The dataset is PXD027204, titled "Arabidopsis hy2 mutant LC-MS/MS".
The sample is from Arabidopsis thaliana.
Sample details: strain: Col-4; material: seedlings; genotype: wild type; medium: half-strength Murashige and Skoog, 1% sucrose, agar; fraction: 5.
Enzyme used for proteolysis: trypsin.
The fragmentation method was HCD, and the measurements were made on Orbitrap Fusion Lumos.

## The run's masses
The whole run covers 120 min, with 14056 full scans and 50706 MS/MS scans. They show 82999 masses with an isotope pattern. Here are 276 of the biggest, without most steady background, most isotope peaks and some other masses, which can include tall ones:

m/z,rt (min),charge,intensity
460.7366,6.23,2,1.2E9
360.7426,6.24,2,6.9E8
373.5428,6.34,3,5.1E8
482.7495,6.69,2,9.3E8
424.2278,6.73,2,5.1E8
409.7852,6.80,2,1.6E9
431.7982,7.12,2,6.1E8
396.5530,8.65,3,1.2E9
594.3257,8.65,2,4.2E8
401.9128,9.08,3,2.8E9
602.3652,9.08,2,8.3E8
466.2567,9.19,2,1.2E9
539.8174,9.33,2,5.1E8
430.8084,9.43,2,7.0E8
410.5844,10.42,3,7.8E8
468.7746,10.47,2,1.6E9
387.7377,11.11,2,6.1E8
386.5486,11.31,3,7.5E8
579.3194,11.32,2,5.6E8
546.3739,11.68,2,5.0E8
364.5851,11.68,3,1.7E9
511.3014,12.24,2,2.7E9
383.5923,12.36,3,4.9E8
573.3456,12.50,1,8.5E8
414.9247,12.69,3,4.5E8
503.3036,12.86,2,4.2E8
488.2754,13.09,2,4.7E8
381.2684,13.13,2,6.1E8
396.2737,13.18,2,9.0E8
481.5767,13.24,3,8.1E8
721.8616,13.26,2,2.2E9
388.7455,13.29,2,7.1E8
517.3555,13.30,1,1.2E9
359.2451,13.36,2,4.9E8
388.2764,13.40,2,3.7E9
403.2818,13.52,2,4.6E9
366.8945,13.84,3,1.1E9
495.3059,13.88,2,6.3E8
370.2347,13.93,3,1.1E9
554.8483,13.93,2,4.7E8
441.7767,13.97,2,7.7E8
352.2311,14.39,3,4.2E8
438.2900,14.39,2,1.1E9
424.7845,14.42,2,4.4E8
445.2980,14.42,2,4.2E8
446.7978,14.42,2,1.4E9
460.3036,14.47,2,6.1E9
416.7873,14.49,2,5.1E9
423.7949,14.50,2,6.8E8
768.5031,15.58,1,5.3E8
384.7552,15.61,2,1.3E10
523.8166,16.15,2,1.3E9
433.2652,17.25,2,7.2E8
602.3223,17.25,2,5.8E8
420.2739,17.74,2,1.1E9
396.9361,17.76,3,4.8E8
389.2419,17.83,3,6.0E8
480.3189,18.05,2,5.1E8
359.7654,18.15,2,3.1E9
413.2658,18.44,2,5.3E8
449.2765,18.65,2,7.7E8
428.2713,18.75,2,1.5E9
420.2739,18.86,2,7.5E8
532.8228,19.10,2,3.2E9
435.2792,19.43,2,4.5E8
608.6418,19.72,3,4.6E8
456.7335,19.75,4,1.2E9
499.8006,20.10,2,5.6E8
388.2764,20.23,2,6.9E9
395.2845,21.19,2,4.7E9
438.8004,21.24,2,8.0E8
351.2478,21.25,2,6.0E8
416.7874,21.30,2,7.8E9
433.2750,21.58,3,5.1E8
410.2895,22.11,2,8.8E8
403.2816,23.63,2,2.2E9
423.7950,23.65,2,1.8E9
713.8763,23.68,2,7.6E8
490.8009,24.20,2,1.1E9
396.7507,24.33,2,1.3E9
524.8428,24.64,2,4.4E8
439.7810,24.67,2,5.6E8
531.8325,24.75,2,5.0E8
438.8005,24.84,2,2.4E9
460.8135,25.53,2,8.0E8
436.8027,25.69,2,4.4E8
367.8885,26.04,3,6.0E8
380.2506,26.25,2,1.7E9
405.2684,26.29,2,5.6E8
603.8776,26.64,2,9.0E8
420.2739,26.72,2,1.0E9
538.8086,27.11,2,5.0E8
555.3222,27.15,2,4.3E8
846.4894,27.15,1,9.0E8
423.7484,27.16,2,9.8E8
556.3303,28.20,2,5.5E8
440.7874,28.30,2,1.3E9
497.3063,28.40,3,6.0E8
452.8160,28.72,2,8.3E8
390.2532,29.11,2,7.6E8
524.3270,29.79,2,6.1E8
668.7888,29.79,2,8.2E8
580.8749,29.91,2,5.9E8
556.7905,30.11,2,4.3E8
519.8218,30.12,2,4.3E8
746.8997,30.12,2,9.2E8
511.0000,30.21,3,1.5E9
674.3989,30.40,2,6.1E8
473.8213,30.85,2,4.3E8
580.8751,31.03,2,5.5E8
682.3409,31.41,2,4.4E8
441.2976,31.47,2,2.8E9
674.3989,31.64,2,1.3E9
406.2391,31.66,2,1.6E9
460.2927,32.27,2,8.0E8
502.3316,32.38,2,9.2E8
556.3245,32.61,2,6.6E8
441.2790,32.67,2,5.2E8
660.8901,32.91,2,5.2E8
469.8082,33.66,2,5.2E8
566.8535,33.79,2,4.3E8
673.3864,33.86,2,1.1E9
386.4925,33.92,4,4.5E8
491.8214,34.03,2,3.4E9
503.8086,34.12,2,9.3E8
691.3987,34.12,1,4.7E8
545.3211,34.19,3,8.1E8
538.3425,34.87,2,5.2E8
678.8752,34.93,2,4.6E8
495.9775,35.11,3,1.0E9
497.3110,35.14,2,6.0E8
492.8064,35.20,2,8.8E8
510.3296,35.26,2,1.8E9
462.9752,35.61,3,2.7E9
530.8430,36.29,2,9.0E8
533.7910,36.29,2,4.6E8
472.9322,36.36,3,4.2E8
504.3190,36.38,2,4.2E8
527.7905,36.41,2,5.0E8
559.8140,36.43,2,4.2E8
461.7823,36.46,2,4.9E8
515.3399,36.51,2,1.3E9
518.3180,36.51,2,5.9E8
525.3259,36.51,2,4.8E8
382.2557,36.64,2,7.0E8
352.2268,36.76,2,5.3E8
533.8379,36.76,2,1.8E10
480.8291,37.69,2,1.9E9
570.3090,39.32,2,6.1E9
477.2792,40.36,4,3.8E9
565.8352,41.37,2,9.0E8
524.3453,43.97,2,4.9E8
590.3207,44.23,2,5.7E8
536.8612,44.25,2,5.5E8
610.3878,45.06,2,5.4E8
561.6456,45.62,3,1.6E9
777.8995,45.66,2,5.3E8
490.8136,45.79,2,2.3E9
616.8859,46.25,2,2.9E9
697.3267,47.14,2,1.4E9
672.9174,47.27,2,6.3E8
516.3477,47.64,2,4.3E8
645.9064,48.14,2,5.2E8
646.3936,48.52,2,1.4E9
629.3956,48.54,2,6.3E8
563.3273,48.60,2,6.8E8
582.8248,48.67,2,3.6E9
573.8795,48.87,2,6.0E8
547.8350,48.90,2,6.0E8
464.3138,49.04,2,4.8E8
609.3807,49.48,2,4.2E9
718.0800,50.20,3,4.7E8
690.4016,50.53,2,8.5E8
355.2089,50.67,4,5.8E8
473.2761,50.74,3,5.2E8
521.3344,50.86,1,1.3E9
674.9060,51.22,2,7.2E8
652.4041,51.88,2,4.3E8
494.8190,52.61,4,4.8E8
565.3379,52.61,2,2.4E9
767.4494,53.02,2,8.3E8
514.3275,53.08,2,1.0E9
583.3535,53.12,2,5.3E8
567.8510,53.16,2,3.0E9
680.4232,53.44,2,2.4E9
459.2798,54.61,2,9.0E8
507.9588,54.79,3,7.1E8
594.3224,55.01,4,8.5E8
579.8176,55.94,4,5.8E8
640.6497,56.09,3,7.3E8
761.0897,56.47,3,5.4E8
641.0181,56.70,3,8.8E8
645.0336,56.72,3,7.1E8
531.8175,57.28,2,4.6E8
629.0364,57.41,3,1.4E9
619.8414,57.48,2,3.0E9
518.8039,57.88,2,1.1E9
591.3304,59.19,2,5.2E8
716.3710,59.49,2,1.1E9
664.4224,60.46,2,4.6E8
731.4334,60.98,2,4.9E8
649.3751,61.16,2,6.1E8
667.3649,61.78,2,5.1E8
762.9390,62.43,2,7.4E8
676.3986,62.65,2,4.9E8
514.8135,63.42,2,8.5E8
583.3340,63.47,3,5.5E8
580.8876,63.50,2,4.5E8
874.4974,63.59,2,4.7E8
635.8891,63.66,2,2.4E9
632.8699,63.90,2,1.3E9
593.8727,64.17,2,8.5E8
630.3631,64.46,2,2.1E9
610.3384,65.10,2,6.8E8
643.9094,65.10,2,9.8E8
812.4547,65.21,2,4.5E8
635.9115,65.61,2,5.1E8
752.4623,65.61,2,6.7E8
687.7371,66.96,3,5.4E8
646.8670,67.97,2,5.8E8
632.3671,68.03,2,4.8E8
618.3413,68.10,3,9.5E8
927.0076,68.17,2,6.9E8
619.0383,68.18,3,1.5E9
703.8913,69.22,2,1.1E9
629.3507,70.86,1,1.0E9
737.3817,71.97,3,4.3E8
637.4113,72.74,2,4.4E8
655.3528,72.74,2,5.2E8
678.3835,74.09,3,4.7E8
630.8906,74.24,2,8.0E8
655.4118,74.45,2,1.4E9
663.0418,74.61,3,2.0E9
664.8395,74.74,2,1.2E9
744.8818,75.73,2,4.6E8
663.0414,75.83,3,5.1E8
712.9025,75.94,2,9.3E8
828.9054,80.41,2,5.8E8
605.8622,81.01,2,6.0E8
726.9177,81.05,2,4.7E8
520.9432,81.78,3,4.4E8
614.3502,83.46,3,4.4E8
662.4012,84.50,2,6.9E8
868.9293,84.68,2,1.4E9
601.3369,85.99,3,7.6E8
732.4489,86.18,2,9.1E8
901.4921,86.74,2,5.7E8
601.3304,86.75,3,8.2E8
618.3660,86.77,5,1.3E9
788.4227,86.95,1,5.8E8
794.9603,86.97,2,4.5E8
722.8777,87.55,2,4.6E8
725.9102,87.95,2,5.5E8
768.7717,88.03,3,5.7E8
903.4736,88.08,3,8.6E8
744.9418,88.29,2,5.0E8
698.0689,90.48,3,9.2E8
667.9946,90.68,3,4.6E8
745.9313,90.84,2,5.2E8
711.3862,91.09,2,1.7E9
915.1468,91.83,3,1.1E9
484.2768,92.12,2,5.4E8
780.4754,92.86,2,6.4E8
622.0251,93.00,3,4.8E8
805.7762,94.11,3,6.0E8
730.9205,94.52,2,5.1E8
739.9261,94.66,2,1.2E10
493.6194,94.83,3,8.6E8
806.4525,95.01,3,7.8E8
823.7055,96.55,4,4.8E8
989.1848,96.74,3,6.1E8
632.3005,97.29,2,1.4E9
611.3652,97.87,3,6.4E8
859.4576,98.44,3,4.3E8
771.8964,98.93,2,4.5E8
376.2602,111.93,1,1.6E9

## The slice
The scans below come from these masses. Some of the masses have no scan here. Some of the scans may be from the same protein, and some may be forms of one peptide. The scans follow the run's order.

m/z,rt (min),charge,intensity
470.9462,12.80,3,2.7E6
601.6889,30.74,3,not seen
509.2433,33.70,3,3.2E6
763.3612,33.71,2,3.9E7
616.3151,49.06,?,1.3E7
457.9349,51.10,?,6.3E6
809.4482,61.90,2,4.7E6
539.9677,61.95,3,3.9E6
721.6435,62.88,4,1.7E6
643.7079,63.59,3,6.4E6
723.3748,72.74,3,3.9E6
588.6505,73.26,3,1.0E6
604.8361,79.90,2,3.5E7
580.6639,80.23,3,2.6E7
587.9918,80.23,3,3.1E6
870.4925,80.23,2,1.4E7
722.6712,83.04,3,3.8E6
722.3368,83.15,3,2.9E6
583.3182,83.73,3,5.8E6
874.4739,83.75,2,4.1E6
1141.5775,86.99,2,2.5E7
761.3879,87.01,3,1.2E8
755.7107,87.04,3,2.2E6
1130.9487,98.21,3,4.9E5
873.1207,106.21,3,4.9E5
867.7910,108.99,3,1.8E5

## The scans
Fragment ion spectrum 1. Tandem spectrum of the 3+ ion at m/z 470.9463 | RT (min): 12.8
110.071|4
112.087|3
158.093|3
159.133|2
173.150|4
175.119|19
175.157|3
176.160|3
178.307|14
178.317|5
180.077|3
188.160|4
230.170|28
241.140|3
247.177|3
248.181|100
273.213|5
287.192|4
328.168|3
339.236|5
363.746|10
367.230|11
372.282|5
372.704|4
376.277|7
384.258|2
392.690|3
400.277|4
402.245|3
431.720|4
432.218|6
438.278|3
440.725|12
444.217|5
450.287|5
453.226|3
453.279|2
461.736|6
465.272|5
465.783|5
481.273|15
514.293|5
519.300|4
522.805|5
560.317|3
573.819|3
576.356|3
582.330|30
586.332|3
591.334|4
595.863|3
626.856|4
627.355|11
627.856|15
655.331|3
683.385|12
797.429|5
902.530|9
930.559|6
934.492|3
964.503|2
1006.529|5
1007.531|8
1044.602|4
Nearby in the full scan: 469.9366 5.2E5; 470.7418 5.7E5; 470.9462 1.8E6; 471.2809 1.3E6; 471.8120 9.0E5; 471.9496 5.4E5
Putative peptide: [TMT6plex]-HFRPELLNR - 0.80
Protein: Chaperone protein ClpB1 (CLPB1, P42730), if the peptide is right
Assigned peaks:
230.17  cleaved tag
175.12  y1
627.36  y5-NH3
367.23  b1
339.24  a1
522.81  y8^2
514.29  b2
465.27  precursor-NH3^3
110.07  H immonium
1044.60  y8
158.09  y1-NH3
112.09  R-NH3 immonium
402.25  y3

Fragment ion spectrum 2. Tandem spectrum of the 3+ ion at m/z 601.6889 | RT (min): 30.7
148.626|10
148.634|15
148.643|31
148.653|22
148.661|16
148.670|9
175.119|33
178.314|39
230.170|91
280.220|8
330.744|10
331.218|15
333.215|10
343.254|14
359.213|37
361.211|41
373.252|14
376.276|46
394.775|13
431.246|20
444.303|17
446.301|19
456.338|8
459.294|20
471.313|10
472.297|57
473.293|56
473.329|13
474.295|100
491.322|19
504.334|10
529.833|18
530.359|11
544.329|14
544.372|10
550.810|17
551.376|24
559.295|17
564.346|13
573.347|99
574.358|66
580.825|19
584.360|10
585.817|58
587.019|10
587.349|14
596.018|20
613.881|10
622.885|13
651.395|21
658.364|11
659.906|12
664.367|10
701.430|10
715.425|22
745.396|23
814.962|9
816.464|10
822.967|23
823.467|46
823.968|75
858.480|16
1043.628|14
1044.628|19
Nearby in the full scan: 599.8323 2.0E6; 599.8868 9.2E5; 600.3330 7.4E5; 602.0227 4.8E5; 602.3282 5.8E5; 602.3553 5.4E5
Putative peptide: [TMT6plex]-K[TMT6plex]TGAELSVGQAQR - 0.99
Protein: ABC transporter I family member 17 (ABCI17, Q9C9W0)
Assigned peaks:
573.35  b7^2
230.17  cleaved tag
473.29  b5^2
175.12  y1
745.40  y7
715.43  b10^2
651.40  b9^2
596.02  precursor-NH3^3
529.83  b6^2
559.30  y5
858.48  y8
373.25  b3^2
622.89  b8^2
564.35  b7-H2O^2
658.36  y6
613.88  b8-H2O^2

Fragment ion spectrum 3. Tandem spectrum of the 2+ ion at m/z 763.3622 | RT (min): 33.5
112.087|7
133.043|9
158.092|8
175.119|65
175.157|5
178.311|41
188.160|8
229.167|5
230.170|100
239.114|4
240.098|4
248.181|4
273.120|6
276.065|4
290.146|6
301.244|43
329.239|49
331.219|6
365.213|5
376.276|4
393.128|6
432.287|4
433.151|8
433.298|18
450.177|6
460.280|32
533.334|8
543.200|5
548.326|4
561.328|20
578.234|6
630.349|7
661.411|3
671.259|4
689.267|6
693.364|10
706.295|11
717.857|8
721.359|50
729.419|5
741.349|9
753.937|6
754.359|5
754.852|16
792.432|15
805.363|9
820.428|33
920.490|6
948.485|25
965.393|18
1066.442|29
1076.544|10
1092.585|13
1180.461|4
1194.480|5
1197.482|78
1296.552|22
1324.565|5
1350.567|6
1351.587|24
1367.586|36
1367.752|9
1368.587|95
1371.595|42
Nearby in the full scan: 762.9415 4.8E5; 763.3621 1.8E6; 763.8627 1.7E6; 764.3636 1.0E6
Putative peptide: [TMT6plex]-VMTC[Carbamidomethyl]VQQC[Carbamidomethyl]DR - 0.99
Protein: NAD-dependent malic enzyme 2, mitochondrial (NAD-ME2, Q8L7K9)
Assigned peaks:
230.17  cleaved tag
1197.48  y9
175.12  y1
721.36  b4
329.24  b1
301.24  a1
820.43  b5
460.28  b2
1066.44  y8
948.49  b6
561.33  b3
965.39  y7
754.85  precursor-NH3^2
792.43  a5
706.30  y5
693.36  a4
1076.54  b7
133.04  C(cam) immonium
805.36  y6
433.15  y3-NH3
158.09  y1-NH3
533.33  a3
112.09  R-NH3 immonium
450.18  y3
393.13  internal MTC[Carbamidomethyl]
578.23  y4
920.49  a6
273.12  y2-NH3
290.15  y2
689.27  y5-NH3
754.36  precursor-H2O^2
276.07  internal C[Carbamidomethyl]D
1180.46  y9-NH3
432.29  a2

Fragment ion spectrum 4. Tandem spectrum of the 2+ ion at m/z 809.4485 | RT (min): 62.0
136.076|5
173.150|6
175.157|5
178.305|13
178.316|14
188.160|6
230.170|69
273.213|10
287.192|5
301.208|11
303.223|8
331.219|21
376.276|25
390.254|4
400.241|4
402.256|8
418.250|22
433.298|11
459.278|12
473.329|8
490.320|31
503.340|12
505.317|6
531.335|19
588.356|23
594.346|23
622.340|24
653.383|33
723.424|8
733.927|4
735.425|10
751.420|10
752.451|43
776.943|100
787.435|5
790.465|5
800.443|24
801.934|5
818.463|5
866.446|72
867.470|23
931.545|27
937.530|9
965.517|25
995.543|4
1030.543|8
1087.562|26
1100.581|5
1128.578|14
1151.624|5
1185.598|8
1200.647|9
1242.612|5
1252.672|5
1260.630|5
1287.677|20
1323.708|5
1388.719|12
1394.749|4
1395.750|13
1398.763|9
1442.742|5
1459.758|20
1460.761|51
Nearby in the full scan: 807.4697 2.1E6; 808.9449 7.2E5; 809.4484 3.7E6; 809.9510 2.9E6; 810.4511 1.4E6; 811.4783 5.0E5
Putative peptide: [TMT6plex]-TSLGYDVYGGK[TMT6plex] - 0.99
Protein: LL-diaminopimelate aminotransferase, chloroplastic (DAP, Q93ZN9)
Assigned peaks:
866.45  b6
230.17  cleaved tag
752.45  y5
653.38  y4
490.32  y3
1087.56  y8
965.52  b7
376.28  y1
800.44  precursor-H2O^2
588.36  b4
418.25  b2
331.22  b1
1287.68  y10
531.34  b3
1128.58  b8
503.34  a3
433.30  y2
735.43  y5-NH3
751.42  b5
1200.65  y9
723.42  a5
303.22  a1
1030.54  y7
1185.60  b9
136.08  Y immonium
1242.61  b10
1100.58  a8
390.25  a2
400.24  b2-H2O

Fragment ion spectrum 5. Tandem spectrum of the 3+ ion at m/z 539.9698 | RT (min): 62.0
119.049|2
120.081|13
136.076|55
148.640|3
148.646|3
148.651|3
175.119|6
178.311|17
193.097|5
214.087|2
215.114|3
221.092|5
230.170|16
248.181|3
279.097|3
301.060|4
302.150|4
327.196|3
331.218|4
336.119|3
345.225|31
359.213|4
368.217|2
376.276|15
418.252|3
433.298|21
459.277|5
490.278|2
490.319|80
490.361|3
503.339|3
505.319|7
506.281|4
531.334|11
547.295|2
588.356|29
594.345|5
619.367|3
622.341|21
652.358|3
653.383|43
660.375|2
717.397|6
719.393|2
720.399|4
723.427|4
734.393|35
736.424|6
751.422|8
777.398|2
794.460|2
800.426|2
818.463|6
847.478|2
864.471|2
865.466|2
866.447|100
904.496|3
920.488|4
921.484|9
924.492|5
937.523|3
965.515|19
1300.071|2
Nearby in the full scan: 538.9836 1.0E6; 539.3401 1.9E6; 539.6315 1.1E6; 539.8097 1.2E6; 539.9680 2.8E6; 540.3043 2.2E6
The same neutral mass as scan 4, in a different charge state and at about the same time. Shared peaks include that scan's b4, b5, b6, b7, y1, y2, y3 and y4.
Putative peptide: [TMT6plex]-TSLGYDVYGGK[TMT6plex] - 0.99
Protein: LL-diaminopimelate aminotransferase, chloroplastic (DAP, Q93ZN9)
Assigned peaks:
866.45  b6
490.32  y3
136.08  Y immonium
653.38  y4
588.36  b4
433.30  y2
965.52  b7
230.17  cleaved tag
376.28  y1
531.33  b3
751.42  b5
193.10  internal GY-CO
221.09  internal GY
331.22  b1
723.43  a5
336.12  internal GYD
327.20  y4^2
418.25  b2
279.10  internal YD
937.52  a7
503.34  a3
368.22  y5-NH3^2

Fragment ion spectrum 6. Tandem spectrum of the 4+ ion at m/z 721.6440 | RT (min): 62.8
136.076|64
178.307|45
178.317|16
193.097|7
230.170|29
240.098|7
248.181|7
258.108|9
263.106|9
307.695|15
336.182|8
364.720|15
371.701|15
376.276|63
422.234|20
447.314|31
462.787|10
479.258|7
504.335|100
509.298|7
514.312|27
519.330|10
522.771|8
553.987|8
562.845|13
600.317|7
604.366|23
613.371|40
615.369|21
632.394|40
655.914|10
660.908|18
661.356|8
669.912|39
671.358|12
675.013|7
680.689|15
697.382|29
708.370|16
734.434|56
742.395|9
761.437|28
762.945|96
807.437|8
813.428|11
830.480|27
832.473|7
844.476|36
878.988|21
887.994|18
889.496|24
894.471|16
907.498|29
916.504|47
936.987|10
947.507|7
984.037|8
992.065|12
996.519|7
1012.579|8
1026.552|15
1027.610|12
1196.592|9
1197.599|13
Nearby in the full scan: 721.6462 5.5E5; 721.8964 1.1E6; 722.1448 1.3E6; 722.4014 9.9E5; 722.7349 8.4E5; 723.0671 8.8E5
Putative peptide: [TMT6plex]-K[TMT6plex]AHELSTIEGYSGYGAEQGAK[TMT6plex] - 0.99
Protein: LL-diaminopimelate aminotransferase, chloroplastic (DAP, Q93ZN9)
Assigned peaks:
504.34  y3
762.95  b10^2
136.08  Y immonium
376.28  y1
734.43  b9^2
916.50  b13^2
632.39  y4
613.37  b7^2
669.91  b8^2
844.48  b11^2
447.31  y2
907.50  b13-H2O^2
230.17  cleaved tag
761.44  y5
889.50  y7
604.37  b7-H2O^2
615.37  y4-NH3
878.99  b12-H2O^2
887.99  b12^2
660.91  b8-H2O^2
1026.55  b15^2
562.85  b6^2
462.79  b4^2
519.33  b5^2
258.11  internal EQ
832.47  y6
240.10  internal EQ-H2O

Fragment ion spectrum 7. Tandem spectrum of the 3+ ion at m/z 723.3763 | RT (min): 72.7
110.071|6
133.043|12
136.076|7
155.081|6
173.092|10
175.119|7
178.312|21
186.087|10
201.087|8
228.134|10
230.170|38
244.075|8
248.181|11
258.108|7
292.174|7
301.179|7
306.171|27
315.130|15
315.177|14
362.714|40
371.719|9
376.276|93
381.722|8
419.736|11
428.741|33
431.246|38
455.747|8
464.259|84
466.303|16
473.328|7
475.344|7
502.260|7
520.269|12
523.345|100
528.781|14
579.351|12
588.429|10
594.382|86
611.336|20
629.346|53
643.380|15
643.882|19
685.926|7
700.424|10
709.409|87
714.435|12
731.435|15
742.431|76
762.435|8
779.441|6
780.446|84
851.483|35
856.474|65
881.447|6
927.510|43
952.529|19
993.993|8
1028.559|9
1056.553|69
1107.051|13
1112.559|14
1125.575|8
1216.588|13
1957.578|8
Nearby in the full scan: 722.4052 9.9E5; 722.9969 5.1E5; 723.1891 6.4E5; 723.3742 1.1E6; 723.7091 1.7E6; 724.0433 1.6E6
Putative peptide: [TMT6plex]-SNPTLNAEC[Carbamidomethyl]TAADAFK[TMT6plex] - 0.99
Protein: NAD-dependent malic enzyme 2, mitochondrial (NAD-ME2, Q8L7K9)
Assigned peaks:
523.35  y2
376.28  y1
709.41  y4
594.38  y3
780.45  y5
742.43  b5
1056.55  b8
856.47  b6
629.35  b4
927.51  b7
230.17  cleaved tag
431.25  b2
851.48  y6
611.34  b4-H2O
952.53  y7
315.13  internal NAE
1112.56  y8
1216.59  b9
714.44  a5
133.04  C(cam) immonium
186.09  internal NA
228.13  internal LN
173.09  internal TA
1028.56  a8
381.72  y5-H2O^2
201.09  internal AE
762.44  y5-H2O
258.11  internal AAD
155.08  internal TA-H2O

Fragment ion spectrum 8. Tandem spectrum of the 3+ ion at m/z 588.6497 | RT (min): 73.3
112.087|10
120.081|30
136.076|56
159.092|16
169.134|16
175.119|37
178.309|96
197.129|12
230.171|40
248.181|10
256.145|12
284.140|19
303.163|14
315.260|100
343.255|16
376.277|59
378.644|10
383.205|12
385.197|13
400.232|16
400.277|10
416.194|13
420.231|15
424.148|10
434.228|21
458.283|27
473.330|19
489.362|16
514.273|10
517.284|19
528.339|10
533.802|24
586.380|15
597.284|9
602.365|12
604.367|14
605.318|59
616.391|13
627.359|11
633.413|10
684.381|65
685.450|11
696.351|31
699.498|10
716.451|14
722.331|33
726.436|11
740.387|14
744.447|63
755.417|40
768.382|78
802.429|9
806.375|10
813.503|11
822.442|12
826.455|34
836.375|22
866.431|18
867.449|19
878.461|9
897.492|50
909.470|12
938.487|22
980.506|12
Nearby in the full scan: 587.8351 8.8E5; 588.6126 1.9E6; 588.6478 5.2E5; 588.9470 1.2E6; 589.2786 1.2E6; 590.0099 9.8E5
Putative peptide: [TMT6plex]-LDM[Oxidation]YVAAAGINPQR - 0.99
Protein: NAD-dependent malic enzyme 2, mitochondrial (NAD-ME2, Q8L7K9)
Assigned peaks:
315.26  a1
768.38  b4
684.38  y6
605.32  b3
136.08  Y immonium
897.49  y9
755.42  y7
230.17  cleaved tag
175.12  y1
826.46  y8
458.28  b2
938.49  b6
867.45  b5
343.26  b1
400.23  y3
740.39  a4
383.21  y3-NH3
627.36  y5
112.09  R-NH3 immonium
514.27  y4

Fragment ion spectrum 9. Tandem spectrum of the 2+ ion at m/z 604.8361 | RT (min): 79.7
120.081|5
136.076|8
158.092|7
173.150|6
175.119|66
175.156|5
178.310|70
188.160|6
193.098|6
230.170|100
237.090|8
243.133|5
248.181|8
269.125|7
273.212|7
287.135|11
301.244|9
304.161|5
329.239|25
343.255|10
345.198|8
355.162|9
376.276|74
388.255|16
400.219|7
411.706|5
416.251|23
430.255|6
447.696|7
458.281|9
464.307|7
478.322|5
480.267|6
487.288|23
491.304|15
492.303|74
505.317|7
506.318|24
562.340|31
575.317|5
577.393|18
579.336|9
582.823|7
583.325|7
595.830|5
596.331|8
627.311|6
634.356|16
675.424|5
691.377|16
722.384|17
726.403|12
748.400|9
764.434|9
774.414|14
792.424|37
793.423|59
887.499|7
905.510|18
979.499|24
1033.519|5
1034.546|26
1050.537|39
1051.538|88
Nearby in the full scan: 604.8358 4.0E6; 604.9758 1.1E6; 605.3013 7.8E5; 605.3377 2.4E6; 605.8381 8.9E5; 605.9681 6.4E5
Putative peptide: [TMT6plex]-WAFGTLER - 0.99
Protein: NAD-dependent malic enzyme 2, mitochondrial (NAD-ME2, Q8L7K9)
Assigned peaks:
230.17  cleaved tag
175.12  y1
793.42  y7
792.42  b5
1034.55  b7
487.29  b2
416.25  b1
905.51  b6
722.38  y6
691.38  b4
634.36  b3
388.26  a1
774.41  b5-H2O
287.14  y2-NH3
764.43  a5
887.50  b6-H2O
158.09  y1-NH3
400.22  y3-NH3
120.08  F immonium
575.32  y5
595.83  precursor-H2O^2
304.16  y2

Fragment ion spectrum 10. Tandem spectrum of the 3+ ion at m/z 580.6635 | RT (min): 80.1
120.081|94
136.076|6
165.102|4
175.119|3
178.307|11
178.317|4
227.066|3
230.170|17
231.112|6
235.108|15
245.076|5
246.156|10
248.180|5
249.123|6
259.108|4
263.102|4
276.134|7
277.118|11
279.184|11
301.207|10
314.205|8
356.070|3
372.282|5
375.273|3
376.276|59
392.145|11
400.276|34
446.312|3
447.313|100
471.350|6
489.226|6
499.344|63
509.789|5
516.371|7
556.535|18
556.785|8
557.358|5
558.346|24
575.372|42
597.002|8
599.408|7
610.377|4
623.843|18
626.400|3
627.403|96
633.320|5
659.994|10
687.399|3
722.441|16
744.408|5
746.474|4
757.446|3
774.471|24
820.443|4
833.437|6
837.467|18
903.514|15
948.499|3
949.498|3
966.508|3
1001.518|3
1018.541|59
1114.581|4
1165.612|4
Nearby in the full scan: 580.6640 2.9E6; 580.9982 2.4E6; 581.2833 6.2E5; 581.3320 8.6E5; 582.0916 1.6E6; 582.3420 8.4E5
Putative peptide: [TMT6plex]-AVVQFEDFQAK[TMT6plex] - 0.99
Protein: NAD-dependent malic enzyme 2, mitochondrial (NAD-ME2, Q8L7K9)
Assigned peaks:
447.31  y2
627.40  b4
120.08  F immonium
499.34  b3
376.28  y1
1018.54  b7
575.37  y3
400.28  b2
774.47  b5
558.35  y3-NH3
837.47  y5
230.17  cleaved tag
722.44  y4
903.51  b6
235.11  internal DF-CO
392.15  internal FED
277.12  internal FE
301.21  b1
276.13  internal QF
599.41  a4
249.12  internal FE-CO
471.35  a3
245.08  internal ED
557.36  y3-H2O
372.28  a2
1165.61  b8
610.38  b4-NH3
259.11  internal FE-H2O
263.10  internal DF
820.44  y5-NH3
746.47  a5
227.07  internal ED-H2O
966.51  y6
949.50  y6-H2O iso1
948.50  y6-H2O
757.45  b5-NH3
1001.52  b7-NH3

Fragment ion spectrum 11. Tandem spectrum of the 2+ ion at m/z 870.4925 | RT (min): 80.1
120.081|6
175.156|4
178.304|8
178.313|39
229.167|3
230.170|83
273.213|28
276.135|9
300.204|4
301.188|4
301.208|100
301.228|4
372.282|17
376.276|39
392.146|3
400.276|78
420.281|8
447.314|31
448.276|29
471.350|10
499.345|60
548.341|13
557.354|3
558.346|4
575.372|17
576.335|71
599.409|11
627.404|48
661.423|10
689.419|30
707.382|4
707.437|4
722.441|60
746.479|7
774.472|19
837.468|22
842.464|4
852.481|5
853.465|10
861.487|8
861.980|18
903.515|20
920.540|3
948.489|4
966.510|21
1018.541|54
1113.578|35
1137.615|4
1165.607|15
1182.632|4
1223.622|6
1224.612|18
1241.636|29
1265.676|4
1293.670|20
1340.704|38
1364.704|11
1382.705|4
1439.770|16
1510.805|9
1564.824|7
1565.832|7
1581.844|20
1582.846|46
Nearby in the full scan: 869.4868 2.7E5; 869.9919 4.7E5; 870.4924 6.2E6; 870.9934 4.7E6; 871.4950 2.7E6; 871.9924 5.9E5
The same neutral mass as scan 10, in a different charge state and at about the same time. Recurring here: scan 10's b7, b8, y1, y2, y3, y4, y5 and y6.
Putative peptide: [TMT6plex]-AVVQFEDFQAK[TMT6plex] - 0.99
Protein: NAD-dependent malic enzyme 2, mitochondrial (NAD-ME2, Q8L7K9)
Assigned peaks:
301.21  b1
230.17  cleaved tag
400.28  b2
499.35  b3
722.44  y4
1018.54  b7
627.40  b4
376.28  y1
1340.70  y9
1113.58  y7
447.31  y2
1241.64  y8
273.21  a1
837.47  y5
966.51  y6
1293.67  b9
903.52  b6
774.47  b5
1224.61  y8-NH3
861.98  precursor-NH3^2
372.28  a2
575.37  y3
1439.77  y10
1165.61  b8
1364.70  b10
599.41  a4
471.35  a3
276.14  internal QF
861.49  precursor-H2O^2
746.48  a5
1223.62  y8-H2O
120.08  F immonium
1137.62  a8
558.35  y3-NH3
1265.68  a9
392.15  internal FED

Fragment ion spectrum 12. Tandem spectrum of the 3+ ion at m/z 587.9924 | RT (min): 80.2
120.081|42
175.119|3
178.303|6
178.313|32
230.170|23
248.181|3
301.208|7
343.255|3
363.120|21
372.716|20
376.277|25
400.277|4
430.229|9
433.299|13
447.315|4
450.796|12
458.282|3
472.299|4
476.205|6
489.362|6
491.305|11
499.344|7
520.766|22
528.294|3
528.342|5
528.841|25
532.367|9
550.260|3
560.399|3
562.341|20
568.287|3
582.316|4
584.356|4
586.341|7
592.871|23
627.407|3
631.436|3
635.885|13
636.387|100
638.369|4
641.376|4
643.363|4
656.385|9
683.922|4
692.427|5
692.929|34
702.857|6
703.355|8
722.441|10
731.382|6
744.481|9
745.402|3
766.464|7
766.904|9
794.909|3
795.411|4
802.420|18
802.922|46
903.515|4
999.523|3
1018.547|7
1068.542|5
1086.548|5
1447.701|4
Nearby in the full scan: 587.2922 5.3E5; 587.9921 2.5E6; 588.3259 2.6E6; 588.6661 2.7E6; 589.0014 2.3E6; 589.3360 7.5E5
Against scan 11, this peptide measures about 21.98 Da heavier. The peaks in common include that scan's b1, b2, b3, b4, b6, y1, y2 and y4.
Putative peptide: [TMT6plex]-AVVQFEDFQAK[TMT6plex] and a sodium ion in place of a proton (+21.982 Da), position not fixed by the fragments - 0.75
Protein: NAD-dependent malic enzyme 2, mitochondrial (NAD-ME2, Q8L7K9), if the peptide is right
Assigned peaks:
120.08  F immonium
376.28  y1
230.17  cleaved tag
722.44  y4
430.23  y5^2
301.21  b1
499.34  b3
731.38  y10^2
903.52  b6
447.32  y2
582.32  precursor-NH3^3
400.28  b2
627.41  b4
568.29  y7^2

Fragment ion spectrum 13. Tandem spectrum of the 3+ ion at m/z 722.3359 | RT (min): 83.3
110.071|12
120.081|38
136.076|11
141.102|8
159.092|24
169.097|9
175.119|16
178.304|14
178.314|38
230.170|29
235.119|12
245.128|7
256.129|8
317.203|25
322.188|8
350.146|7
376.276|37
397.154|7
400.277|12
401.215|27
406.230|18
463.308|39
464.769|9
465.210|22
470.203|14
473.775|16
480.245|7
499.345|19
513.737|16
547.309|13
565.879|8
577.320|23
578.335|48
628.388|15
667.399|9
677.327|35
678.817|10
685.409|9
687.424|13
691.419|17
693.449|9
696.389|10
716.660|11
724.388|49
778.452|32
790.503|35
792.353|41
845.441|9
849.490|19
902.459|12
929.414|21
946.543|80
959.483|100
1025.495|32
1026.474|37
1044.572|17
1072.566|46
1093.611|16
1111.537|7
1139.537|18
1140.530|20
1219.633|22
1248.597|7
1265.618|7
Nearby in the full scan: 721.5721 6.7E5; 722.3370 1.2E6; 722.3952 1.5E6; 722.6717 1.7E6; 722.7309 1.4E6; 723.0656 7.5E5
Putative peptide: [TMT6plex]-SPYFWDNPHDFEPER - 0.99
Protein: Cytochrome P450 97B3, chloroplastic (CYP97B3, O23365)
Assigned peaks:
724.39  b4
792.35  y6
120.08  F immonium
1026.47  y8
677.33  y5
1025.50  b6
230.17  cleaved tag
401.22  y3
317.20  b1
159.09  W immonium
577.32  b3
465.21  y7^2
929.41  y7
1139.54  b7
513.74  y8^2
175.12  y1
110.07  H immonium
716.66  precursor-NH3^3
136.08  Y immonium
696.39  a4
678.82  b9-NH3^2
350.15  internal PHD
1111.54  a7
Likely also present: [TMT6plex]-AVVEGC[Carbamidomethyl]GGIFPASIDSK[TMT6plex]/3 at m/z 722.40, with y1 376.28, b2 400.28, y2 463.31, b3 499.35, y3 578.34, b4 628.39, b5 685.41, y4 691.42, y5 778.45, b6 845.44, y6 849.49, b7 902.46, y7 946.54, b8 959.48, b9 1072.57, y8 1093.61, b10 1219.63

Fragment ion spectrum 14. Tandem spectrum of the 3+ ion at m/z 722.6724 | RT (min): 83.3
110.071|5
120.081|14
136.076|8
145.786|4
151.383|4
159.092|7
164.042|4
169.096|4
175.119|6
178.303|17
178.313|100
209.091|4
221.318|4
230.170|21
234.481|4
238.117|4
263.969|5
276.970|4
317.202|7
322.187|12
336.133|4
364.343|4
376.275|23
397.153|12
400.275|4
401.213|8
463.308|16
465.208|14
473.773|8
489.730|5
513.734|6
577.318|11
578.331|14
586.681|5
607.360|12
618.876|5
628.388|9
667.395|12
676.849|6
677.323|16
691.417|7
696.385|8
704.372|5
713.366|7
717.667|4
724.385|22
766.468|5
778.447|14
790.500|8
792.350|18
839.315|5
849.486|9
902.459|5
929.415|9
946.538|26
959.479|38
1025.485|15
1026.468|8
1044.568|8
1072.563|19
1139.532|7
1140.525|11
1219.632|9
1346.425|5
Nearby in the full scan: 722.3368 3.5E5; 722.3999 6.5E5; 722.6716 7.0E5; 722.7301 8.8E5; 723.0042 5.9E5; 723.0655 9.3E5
Putative peptide: [TMT6plex]-SPYFWDNPHDFEPER selected as M+1 - 0.99
Protein: Cytochrome P450 97B3, chloroplastic (CYP97B3, O23365)
Assigned peaks:
724.39  b4
230.17  cleaved tag
792.35  y6
677.32  y5
1025.49  b6
120.08  F immonium
465.21  y7^2
577.32  b3
1140.53  b7 iso1
929.42  y7
1026.47  y8
401.21  y3
136.08  Y immonium
317.20  b1
159.09  W immonium
1139.53  b7
175.12  y1
513.73  y8^2
110.07  H immonium

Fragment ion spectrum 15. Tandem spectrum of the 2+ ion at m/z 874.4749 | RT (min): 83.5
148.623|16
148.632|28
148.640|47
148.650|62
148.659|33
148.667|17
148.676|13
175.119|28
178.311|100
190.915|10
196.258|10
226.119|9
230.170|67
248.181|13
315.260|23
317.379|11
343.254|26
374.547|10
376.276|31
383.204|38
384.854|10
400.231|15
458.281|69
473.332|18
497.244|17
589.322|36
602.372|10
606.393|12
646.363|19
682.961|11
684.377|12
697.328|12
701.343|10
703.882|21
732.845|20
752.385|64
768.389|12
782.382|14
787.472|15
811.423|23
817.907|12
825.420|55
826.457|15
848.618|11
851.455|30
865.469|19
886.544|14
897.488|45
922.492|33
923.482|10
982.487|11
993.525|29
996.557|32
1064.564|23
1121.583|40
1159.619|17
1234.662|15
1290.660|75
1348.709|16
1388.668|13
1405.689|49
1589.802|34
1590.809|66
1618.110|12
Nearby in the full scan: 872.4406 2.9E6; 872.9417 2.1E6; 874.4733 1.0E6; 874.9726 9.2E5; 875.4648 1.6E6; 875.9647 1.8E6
Against scan 8, the neutral mass is about 15.99 Da lighter. Shared peaks include that scan's b1, b2, y1, y3, y6, y8 and y9. Shifted by that mass: that scan's b3 to 589.32, b4 to 752.39, b5 to 851.46, b6 to 922.49.
Putative peptide: [TMT6plex]-LDMYVAAAGINPQR - 0.99
Protein: NAD-dependent malic enzyme 2, mitochondrial (NAD-ME2, Q8L7K9)
Assigned peaks:
1290.66  y12
458.28  b2
230.17  cleaved tag
752.39  b4
1405.69  y13
897.49  y9
1121.58  b9
383.20  y3-NH3
589.32  b3
922.49  b6
996.56  y10
851.46  b5
993.53  b7
175.12  y1
343.25  b1
1064.56  b8
315.26  a1
865.47  precursor-H2O^2
497.24  y4-NH3
1159.62  y11
1348.71  b11
826.46  y8
400.23  y3
1234.66  b10
1388.67  y13-NH3
684.38  y6
226.12  internal PQ

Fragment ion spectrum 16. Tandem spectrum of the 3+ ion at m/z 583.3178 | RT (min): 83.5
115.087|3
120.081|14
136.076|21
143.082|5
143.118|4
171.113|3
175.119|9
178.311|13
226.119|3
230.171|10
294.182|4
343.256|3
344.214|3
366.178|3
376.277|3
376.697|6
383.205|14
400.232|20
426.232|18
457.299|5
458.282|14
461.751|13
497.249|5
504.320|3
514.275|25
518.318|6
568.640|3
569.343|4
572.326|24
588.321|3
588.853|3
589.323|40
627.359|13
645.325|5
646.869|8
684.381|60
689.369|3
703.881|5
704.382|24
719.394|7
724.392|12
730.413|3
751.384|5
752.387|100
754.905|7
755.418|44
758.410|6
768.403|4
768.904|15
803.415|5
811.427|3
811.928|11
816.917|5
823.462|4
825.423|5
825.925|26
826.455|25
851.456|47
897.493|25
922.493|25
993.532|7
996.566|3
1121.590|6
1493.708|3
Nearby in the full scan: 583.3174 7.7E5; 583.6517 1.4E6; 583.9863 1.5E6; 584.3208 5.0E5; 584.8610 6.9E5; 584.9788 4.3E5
The same neutral mass as scan 15, at another charge and at about the same time. The peaks in common include scan 15's b7, b9, y1, y3, y6, y8, y9 and y10.
Putative peptide: [TMT6plex]-LDMYVAAAGINPQR - 0.99
Protein: NAD-dependent malic enzyme 2, mitochondrial (NAD-ME2, Q8L7K9)
Assigned peaks:
752.39  b4
684.38  y6
851.46  b5
755.42  y7
589.32  b3
897.49  y9
514.28  y4
922.49  b6
826.46  y8
136.08  Y immonium
400.23  y3
458.28  b2
383.21  y3-NH3
627.36  y5
724.39  a4
230.17  cleaved tag
175.12  y1
993.53  b7
1121.59  b9
497.25  y4-NH3
143.08  internal AA
143.12  internal VA-CO
823.46  a5
226.12  internal PQ
115.09  internal AA-CO
343.26  b1
171.11  internal VA
996.57  y10

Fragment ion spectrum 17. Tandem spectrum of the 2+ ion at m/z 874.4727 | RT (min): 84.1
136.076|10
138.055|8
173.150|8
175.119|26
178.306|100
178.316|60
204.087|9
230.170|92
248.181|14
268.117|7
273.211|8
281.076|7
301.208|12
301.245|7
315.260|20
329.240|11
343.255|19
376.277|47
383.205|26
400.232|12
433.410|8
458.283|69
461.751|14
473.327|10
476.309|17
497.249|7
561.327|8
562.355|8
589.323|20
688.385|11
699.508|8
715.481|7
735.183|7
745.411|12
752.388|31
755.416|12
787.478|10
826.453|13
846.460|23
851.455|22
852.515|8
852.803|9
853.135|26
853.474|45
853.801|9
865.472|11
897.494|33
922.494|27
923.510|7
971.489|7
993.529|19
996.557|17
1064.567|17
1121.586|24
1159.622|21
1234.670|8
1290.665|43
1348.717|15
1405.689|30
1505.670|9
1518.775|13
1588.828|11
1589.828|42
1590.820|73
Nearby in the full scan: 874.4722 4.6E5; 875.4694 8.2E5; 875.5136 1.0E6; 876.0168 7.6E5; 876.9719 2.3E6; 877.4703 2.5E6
The same neutral mass as scan 16, in a different charge state. Shared peaks include that scan's b7, b9, y1, y3, y7, y8, y9 and y10.
Putative peptide: [TMT6plex]-LDMYVAAAGINPQR - 0.99
Protein: NAD-dependent malic enzyme 2, mitochondrial (NAD-ME2, Q8L7K9)
Assigned peaks:
230.17  cleaved tag
458.28  b2
1290.67  y12
897.49  y9
752.39  b4
1405.69  y13
922.49  b6
383.21  y3-NH3
175.12  y1
1121.59  b9
851.46  b5
1159.62  y11
315.26  a1
589.32  b3
993.53  b7
343.26  b1
996.56  y10
1064.57  b8
1348.72  b11
826.45  y8
400.23  y3
755.42  y7
865.47  precursor-H2O^2
136.08  Y immonium
561.33  a3
1234.67  b10
497.25  y4-NH3

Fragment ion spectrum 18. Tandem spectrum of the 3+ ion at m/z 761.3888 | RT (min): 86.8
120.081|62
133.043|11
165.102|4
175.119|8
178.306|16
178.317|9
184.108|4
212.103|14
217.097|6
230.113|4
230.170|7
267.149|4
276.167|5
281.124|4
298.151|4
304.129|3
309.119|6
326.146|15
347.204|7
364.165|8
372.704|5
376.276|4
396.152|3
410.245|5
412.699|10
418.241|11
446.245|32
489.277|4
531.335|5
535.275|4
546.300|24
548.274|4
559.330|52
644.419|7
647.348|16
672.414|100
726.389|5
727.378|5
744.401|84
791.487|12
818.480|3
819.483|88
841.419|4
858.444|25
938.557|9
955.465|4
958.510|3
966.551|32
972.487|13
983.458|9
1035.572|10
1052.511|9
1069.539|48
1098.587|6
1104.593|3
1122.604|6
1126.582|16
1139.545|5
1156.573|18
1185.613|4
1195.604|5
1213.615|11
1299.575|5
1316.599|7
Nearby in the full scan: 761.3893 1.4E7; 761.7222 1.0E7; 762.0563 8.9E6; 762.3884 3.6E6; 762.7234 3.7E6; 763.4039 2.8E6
Putative peptide: [TMT6plex]-TDIIFFC[Carbamidomethyl]SPNNPTGAAATR - 0.99
Protein: LL-diaminopimelate aminotransferase, chloroplastic (DAP, Q93ZN9)
Assigned peaks:
672.41  b4
819.48  b5
744.40  y8
120.08  F immonium
559.33  b3
1069.54  y11
966.55  b6
446.25  b2
858.44  y9
546.30  y6
1156.57  y12
647.35  y7
1126.58  b7
326.15  internal PNN
212.10  internal PN
972.49  y10
791.49  a5
133.04  C(cam) immonium
418.24  y4
1213.62  b8
938.56  a6
1052.51  y11-NH3
175.12  y1
1316.60  y13
644.42  a4
347.20  y3
230.17  cleaved tag
1098.59  a7
276.17  y2
531.34  a3
726.39  y8-H2O
727.38  y8-NH3
1299.58  y13-NH3
372.70  y8^2
1195.60  b8-H2O
1139.55  y12-NH3
955.47  y10-NH3
489.28  y5
184.11  internal PN-CO
535.28  y11^2
165.10  y3-H2O^2
841.42  y9-NH3
1185.61  a8
230.11  internal TGA

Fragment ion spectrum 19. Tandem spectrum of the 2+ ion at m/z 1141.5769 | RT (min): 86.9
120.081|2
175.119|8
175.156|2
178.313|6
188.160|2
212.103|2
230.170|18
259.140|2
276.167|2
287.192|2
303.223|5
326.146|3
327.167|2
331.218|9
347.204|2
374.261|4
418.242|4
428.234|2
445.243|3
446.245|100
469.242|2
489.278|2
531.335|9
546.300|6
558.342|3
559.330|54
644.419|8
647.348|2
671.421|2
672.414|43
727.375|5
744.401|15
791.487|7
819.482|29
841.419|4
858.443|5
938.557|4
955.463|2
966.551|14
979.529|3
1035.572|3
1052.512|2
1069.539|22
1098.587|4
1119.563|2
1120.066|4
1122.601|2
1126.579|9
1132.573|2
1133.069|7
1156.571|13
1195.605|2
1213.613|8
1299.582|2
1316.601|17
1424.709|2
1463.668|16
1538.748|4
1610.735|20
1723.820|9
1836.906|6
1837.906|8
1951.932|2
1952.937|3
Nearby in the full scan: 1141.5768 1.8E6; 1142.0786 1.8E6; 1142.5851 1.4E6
Same neutral mass as scan 18, at another charge and at about the same time. Recurring here: that scan's y5, y6, y7, y8, y9, y11, y12 and y13.
Putative peptide: [TMT6plex]-TDIIFFC[Carbamidomethyl]SPNNPTGAAATR - 0.99
Protein: LL-diaminopimelate aminotransferase, chloroplastic (DAP, Q93ZN9)
Assigned peaks:
446.25  b2
559.33  b3
672.41  b4
819.48  b5
1069.54  y11
1610.74  y15
230.17  cleaved tag
1316.60  y13
1463.67  y14
744.40  y8
966.55  b6
1156.57  y12
1126.58  b7
1723.82  y16
331.22  b1
531.34  a3
175.12  y1
1213.61  b8
644.42  a4
1837.91  y17 iso1
1133.07  precursor-NH3^2
791.49  a5
546.30  y6
1836.91  y17
858.44  y9
303.22  a1
727.38  y8-NH3
938.56  a6
841.42  y9-NH3
1098.59  a7
418.24  y4
1538.75  b11
326.15  internal PNN
1952.94  y18 iso1
428.23  b2-H2O
327.17  internal PTGA
347.20  y3
259.14  y2-NH3
1195.61  b8-H2O
489.28  y5
1424.71  b10
1052.51  y11-NH3
955.46  y10-NH3
1299.58  y13-NH3
469.24  internal PTGAAA
1132.57  precursor-H2O^2
212.10  internal PN
276.17  y2
1951.93  y18
647.35  y7
120.08  F immonium

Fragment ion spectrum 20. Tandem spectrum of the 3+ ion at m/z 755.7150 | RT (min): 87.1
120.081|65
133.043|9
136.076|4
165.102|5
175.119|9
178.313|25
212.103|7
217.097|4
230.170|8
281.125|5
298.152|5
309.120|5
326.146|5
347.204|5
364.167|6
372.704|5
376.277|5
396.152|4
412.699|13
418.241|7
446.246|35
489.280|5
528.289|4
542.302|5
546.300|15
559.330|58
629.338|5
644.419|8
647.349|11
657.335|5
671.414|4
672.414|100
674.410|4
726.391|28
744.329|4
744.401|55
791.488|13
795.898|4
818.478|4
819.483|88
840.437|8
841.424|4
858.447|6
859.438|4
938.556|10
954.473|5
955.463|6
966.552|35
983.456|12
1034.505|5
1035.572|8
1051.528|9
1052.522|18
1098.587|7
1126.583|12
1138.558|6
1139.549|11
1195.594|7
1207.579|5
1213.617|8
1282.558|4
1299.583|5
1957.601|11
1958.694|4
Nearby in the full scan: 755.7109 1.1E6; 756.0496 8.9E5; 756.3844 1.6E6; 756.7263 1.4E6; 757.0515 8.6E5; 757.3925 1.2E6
Against scan 19, the neutral mass is about 17.02 Da lighter. The peaks in common include scan 19's y1, y3, y4, y5, y6, y7, y8 and y9. Moved by the same mass: that scan's y11 to 1052.52, y12 to 1139.55, y13 to 1299.58.
Putative peptide: [TMT6plex]-TDIIFFC[Carbamidomethyl]SPN[Ammonia-loss]NPTGAAATR - 0.70
Protein: LL-diaminopimelate aminotransferase, chloroplastic (DAP, Q93ZN9), if the peptide is right
Assigned peaks:
672.41  b4
819.48  b5
120.08  F immonium
559.33  b3
744.40  y8
446.25  b2
966.55  b6
726.39  y8-H2O
1052.52  y11
546.30  y6
791.49  a5
1126.58  b7
1139.55  y12
647.35  y7
938.56  a6
175.12  y1
133.04  C(cam) immonium
840.44  y9-H2O
1213.62  b8
230.17  cleaved tag
644.42  a4
212.10  internal NP
418.24  y4
1098.59  a7
1195.59  b8-H2O
858.45  y9
955.46  y10
347.20  y3
489.28  y5
1034.51  y11-H2O
309.12  internal PN[Ammonia-loss]N
1299.58  y13
372.70  y8^2
629.34  y7-H2O
165.10  y3-H2O^2
841.42  y9-NH3
396.15  internal SPN[Ammonia-loss]N
1282.56  y13-NH3
528.29  y6-H2O

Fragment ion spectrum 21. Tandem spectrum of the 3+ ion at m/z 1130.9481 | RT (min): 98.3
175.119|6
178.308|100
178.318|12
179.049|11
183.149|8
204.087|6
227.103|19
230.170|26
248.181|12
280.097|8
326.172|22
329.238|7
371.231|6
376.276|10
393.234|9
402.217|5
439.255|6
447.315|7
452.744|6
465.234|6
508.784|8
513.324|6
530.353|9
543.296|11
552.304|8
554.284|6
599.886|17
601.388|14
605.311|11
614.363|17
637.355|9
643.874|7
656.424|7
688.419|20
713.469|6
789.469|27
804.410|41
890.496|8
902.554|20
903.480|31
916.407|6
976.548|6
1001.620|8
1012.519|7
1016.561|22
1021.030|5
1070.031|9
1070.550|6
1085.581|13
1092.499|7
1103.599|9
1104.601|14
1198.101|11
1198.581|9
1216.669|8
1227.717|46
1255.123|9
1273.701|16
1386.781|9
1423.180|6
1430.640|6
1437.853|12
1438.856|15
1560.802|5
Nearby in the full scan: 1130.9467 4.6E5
Putative peptide: [TMT6plex]-YPDAQVISLGIGDTTEPIPEVITSAM[Oxidation]AK[TMT6plex] - 0.90
Protein: LL-diaminopimelate aminotransferase, chloroplastic (DAP, Q93ZN9)
Assigned peaks:
1227.72  y10-CH4SO
804.41  b5
903.48  b6
789.47  y6-CH4SO
230.17  cleaved tag
1016.56  b7
326.17  internal PEV
902.55  y7-CH4SO
688.42  y5-CH4SO
1273.70  b10
1438.86  y12-CH4SO iso1
601.39  y4-CH4SO
1085.58  b8-H2O
1437.85  y12-CH4SO
605.31  b3
376.28  y1
637.36  y10-H2O^2
530.35  y3-CH4SO
1103.60  b8
393.23  b1
1386.78  b11
1001.62  y8-CH4SO
1216.67  b9
447.32  y2
439.26  internal IPEV
371.23  internal ISLG

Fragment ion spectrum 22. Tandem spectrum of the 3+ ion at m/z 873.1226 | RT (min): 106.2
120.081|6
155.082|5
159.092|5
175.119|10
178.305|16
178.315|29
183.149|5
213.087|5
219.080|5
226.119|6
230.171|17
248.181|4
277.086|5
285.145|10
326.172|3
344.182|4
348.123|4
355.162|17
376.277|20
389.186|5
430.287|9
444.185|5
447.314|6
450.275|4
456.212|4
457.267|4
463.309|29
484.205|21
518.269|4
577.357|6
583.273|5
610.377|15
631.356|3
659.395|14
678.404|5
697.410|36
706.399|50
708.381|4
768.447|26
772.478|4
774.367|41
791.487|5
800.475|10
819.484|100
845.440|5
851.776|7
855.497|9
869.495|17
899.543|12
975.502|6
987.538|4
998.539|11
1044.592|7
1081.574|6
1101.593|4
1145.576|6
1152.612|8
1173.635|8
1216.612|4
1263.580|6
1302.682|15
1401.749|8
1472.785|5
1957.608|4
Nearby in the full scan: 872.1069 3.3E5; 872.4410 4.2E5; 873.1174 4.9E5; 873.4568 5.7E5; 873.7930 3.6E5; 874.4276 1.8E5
Putative peptide: [TMT6plex]-SIFEIPGAEEVAM[Oxidation]ETASFSK[TMT6plex] - 0.99
Protein: LL-diaminopimelate aminotransferase, chloroplastic (DAP, Q93ZN9)
Assigned peaks:
819.48  b5
706.40  b4
697.41  y4
463.31  y2
768.45  y5
484.21  internal PGAEE
376.28  y1
355.16  internal PGAE
869.50  y6
230.17  cleaved tag
1302.68  b10
610.38  y3
998.54  y7
430.29  b2
1173.64  b9
1401.75  b11
1152.61  y9-CH4SO
1044.59  b8
1081.57  y8-CH4SO
226.12  internal PGA
120.08  F immonium
1145.58  y8
577.36  b3
791.49  a5
583.27  internal PGAEEV
155.08  internal PG
1472.79  b12
678.40  a4
277.09  internal M[Oxidation]E
219.08  internal AM[Oxidation]
1216.61  y9
348.12  internal AM[Oxidation]E
Likely also present: [TMT6plex]-LGISAEVITELTDC[Carbamidomethyl]NAALSQQR/3 at m/z 873.46, with y1 175.12, y4 518.27, y5 631.36, b6 800.48, b7 899.54, y11 1263.58

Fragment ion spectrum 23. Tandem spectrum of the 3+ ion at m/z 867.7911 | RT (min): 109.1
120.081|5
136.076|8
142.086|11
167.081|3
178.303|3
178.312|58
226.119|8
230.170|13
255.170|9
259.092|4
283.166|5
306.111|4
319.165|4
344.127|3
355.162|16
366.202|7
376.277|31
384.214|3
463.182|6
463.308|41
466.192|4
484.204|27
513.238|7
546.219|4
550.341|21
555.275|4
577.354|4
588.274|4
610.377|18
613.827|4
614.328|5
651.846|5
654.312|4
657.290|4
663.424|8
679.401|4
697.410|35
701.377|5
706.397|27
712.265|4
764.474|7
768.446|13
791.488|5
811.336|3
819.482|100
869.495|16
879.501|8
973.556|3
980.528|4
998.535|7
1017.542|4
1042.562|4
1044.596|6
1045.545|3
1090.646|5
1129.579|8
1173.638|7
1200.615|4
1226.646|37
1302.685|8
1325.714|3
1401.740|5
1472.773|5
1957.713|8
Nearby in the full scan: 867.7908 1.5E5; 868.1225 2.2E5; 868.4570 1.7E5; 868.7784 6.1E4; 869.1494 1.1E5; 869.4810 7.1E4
Relative to scan 22, this peptide measures about 15.99 Da lighter. The peaks in common include that scan's b12, y1, y2, y3, y4, y5, y6 and y7. Moved by the same mass: scan 22's y8 to 1129.58, y9 to 1200.62.
Putative peptide: [TMT6plex]-SIFEIPGAEEVAMETASFSK[TMT6plex] - 0.99
Protein: LL-diaminopimelate aminotransferase, chloroplastic (DAP, Q93ZN9)
Assigned peaks:
819.48  b5
463.31  y2
697.41  y4
376.28  y1
706.40  b4
484.20  internal PGAEE
610.38  y3
869.50  y6
355.16  internal PGAE
230.17  cleaved tag
768.45  y5
1302.69  b10
1129.58  y8
226.12  internal PGA
998.54  y7
1173.64  b9
1044.60  b8
791.49  a5
1401.74  b11
120.08  F immonium
1472.77  b12
1200.62  y9
577.35  b3
980.53  y7-H2O
679.40  y4-H2O
259.09  internal EE
973.56  b7

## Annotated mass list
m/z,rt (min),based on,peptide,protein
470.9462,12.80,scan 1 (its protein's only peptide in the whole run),[TMT6plex]-HFRPELLNR (uncertain),"CLPB1, if the peptide is right (rests on one peptide)"
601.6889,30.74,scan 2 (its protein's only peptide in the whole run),[TMT6plex]-K[TMT6plex]TGAELSVGQAQR,ABCI17 (rests on one peptide)
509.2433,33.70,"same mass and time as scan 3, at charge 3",[TMT6plex]-VMTC[Carbamidomethyl]VQQC[Carbamidomethyl]DR,NAD-ME2
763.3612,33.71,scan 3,[TMT6plex]-VMTC[Carbamidomethyl]VQQC[Carbamidomethyl]DR,NAD-ME2
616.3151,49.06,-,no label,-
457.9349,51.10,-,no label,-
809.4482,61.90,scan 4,[TMT6plex]-TSLGYDVYGGK[TMT6plex],DAP
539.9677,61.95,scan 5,[TMT6plex]-TSLGYDVYGGK[TMT6plex],DAP
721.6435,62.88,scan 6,[TMT6plex]-K[TMT6plex]AHELSTIEGYSGYGAEQGAK[TMT6plex],DAP
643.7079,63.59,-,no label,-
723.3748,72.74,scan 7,[TMT6plex]-SNPTLNAEC[Carbamidomethyl]TAADAFK[TMT6plex],NAD-ME2
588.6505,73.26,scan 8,[TMT6plex]-LDM[Oxidation]YVAAAGINPQR,NAD-ME2
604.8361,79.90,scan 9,[TMT6plex]-WAFGTLER,NAD-ME2
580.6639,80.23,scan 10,[TMT6plex]-AVVQFEDFQAK[TMT6plex],NAD-ME2
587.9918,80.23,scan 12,"[TMT6plex]-AVVQFEDFQAK[TMT6plex] and a sodium ion in place of a proton (+21.982 Da), position not fixed by the fragments (uncertain)","NAD-ME2, if the peptide is right"
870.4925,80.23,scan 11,[TMT6plex]-AVVQFEDFQAK[TMT6plex],NAD-ME2
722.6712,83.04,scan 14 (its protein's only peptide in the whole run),[TMT6plex]-SPYFWDNPHDFEPER selected as M+1,CYP97B3 (rests on one peptide)
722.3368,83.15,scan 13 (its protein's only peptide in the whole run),[TMT6plex]-SPYFWDNPHDFEPER,CYP97B3 (rests on one peptide)
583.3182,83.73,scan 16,[TMT6plex]-LDMYVAAAGINPQR,NAD-ME2
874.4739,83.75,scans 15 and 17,[TMT6plex]-LDMYVAAAGINPQR,NAD-ME2
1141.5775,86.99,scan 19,[TMT6plex]-TDIIFFC[Carbamidomethyl]SPNNPTGAAATR,DAP
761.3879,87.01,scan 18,[TMT6plex]-TDIIFFC[Carbamidomethyl]SPNNPTGAAATR,DAP
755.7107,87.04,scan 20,[TMT6plex]-TDIIFFC[Carbamidomethyl]SPN[Ammonia-loss]NPTGAAATR (uncertain),"DAP, if the peptide is right"
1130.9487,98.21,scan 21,[TMT6plex]-YPDAQVISLGIGDTTEPIPEVITSAM[Oxidation]AK[TMT6plex],DAP
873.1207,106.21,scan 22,[TMT6plex]-SIFEIPGAEEVAM[Oxidation]ETASFSK[TMT6plex],DAP
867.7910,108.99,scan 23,[TMT6plex]-SIFEIPGAEEVAMETASFSK[TMT6plex],DAP

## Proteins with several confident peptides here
- Scans 3, 7, 8, 9, 10, 11, 15, 16 and 17: 5 peptides of NAD-dependent malic enzyme 2, mitochondrial (NAD-ME2, Q8L7K9). These scans cover residues 72-81, 208-221, 273-291 and 448-463 of its 607 residues. Scan 12 may belong here too.
- Scans 4, 5, 6, 18, 19, 21, 22 and 23: 5 peptides of LL-diaminopimelate aminotransferase, chloroplastic (DAP, Q93ZN9). These scans cover residues 88-136, 234-252, 286-305 and 385-395 of its 461 residues. Scan 20 may belong here too.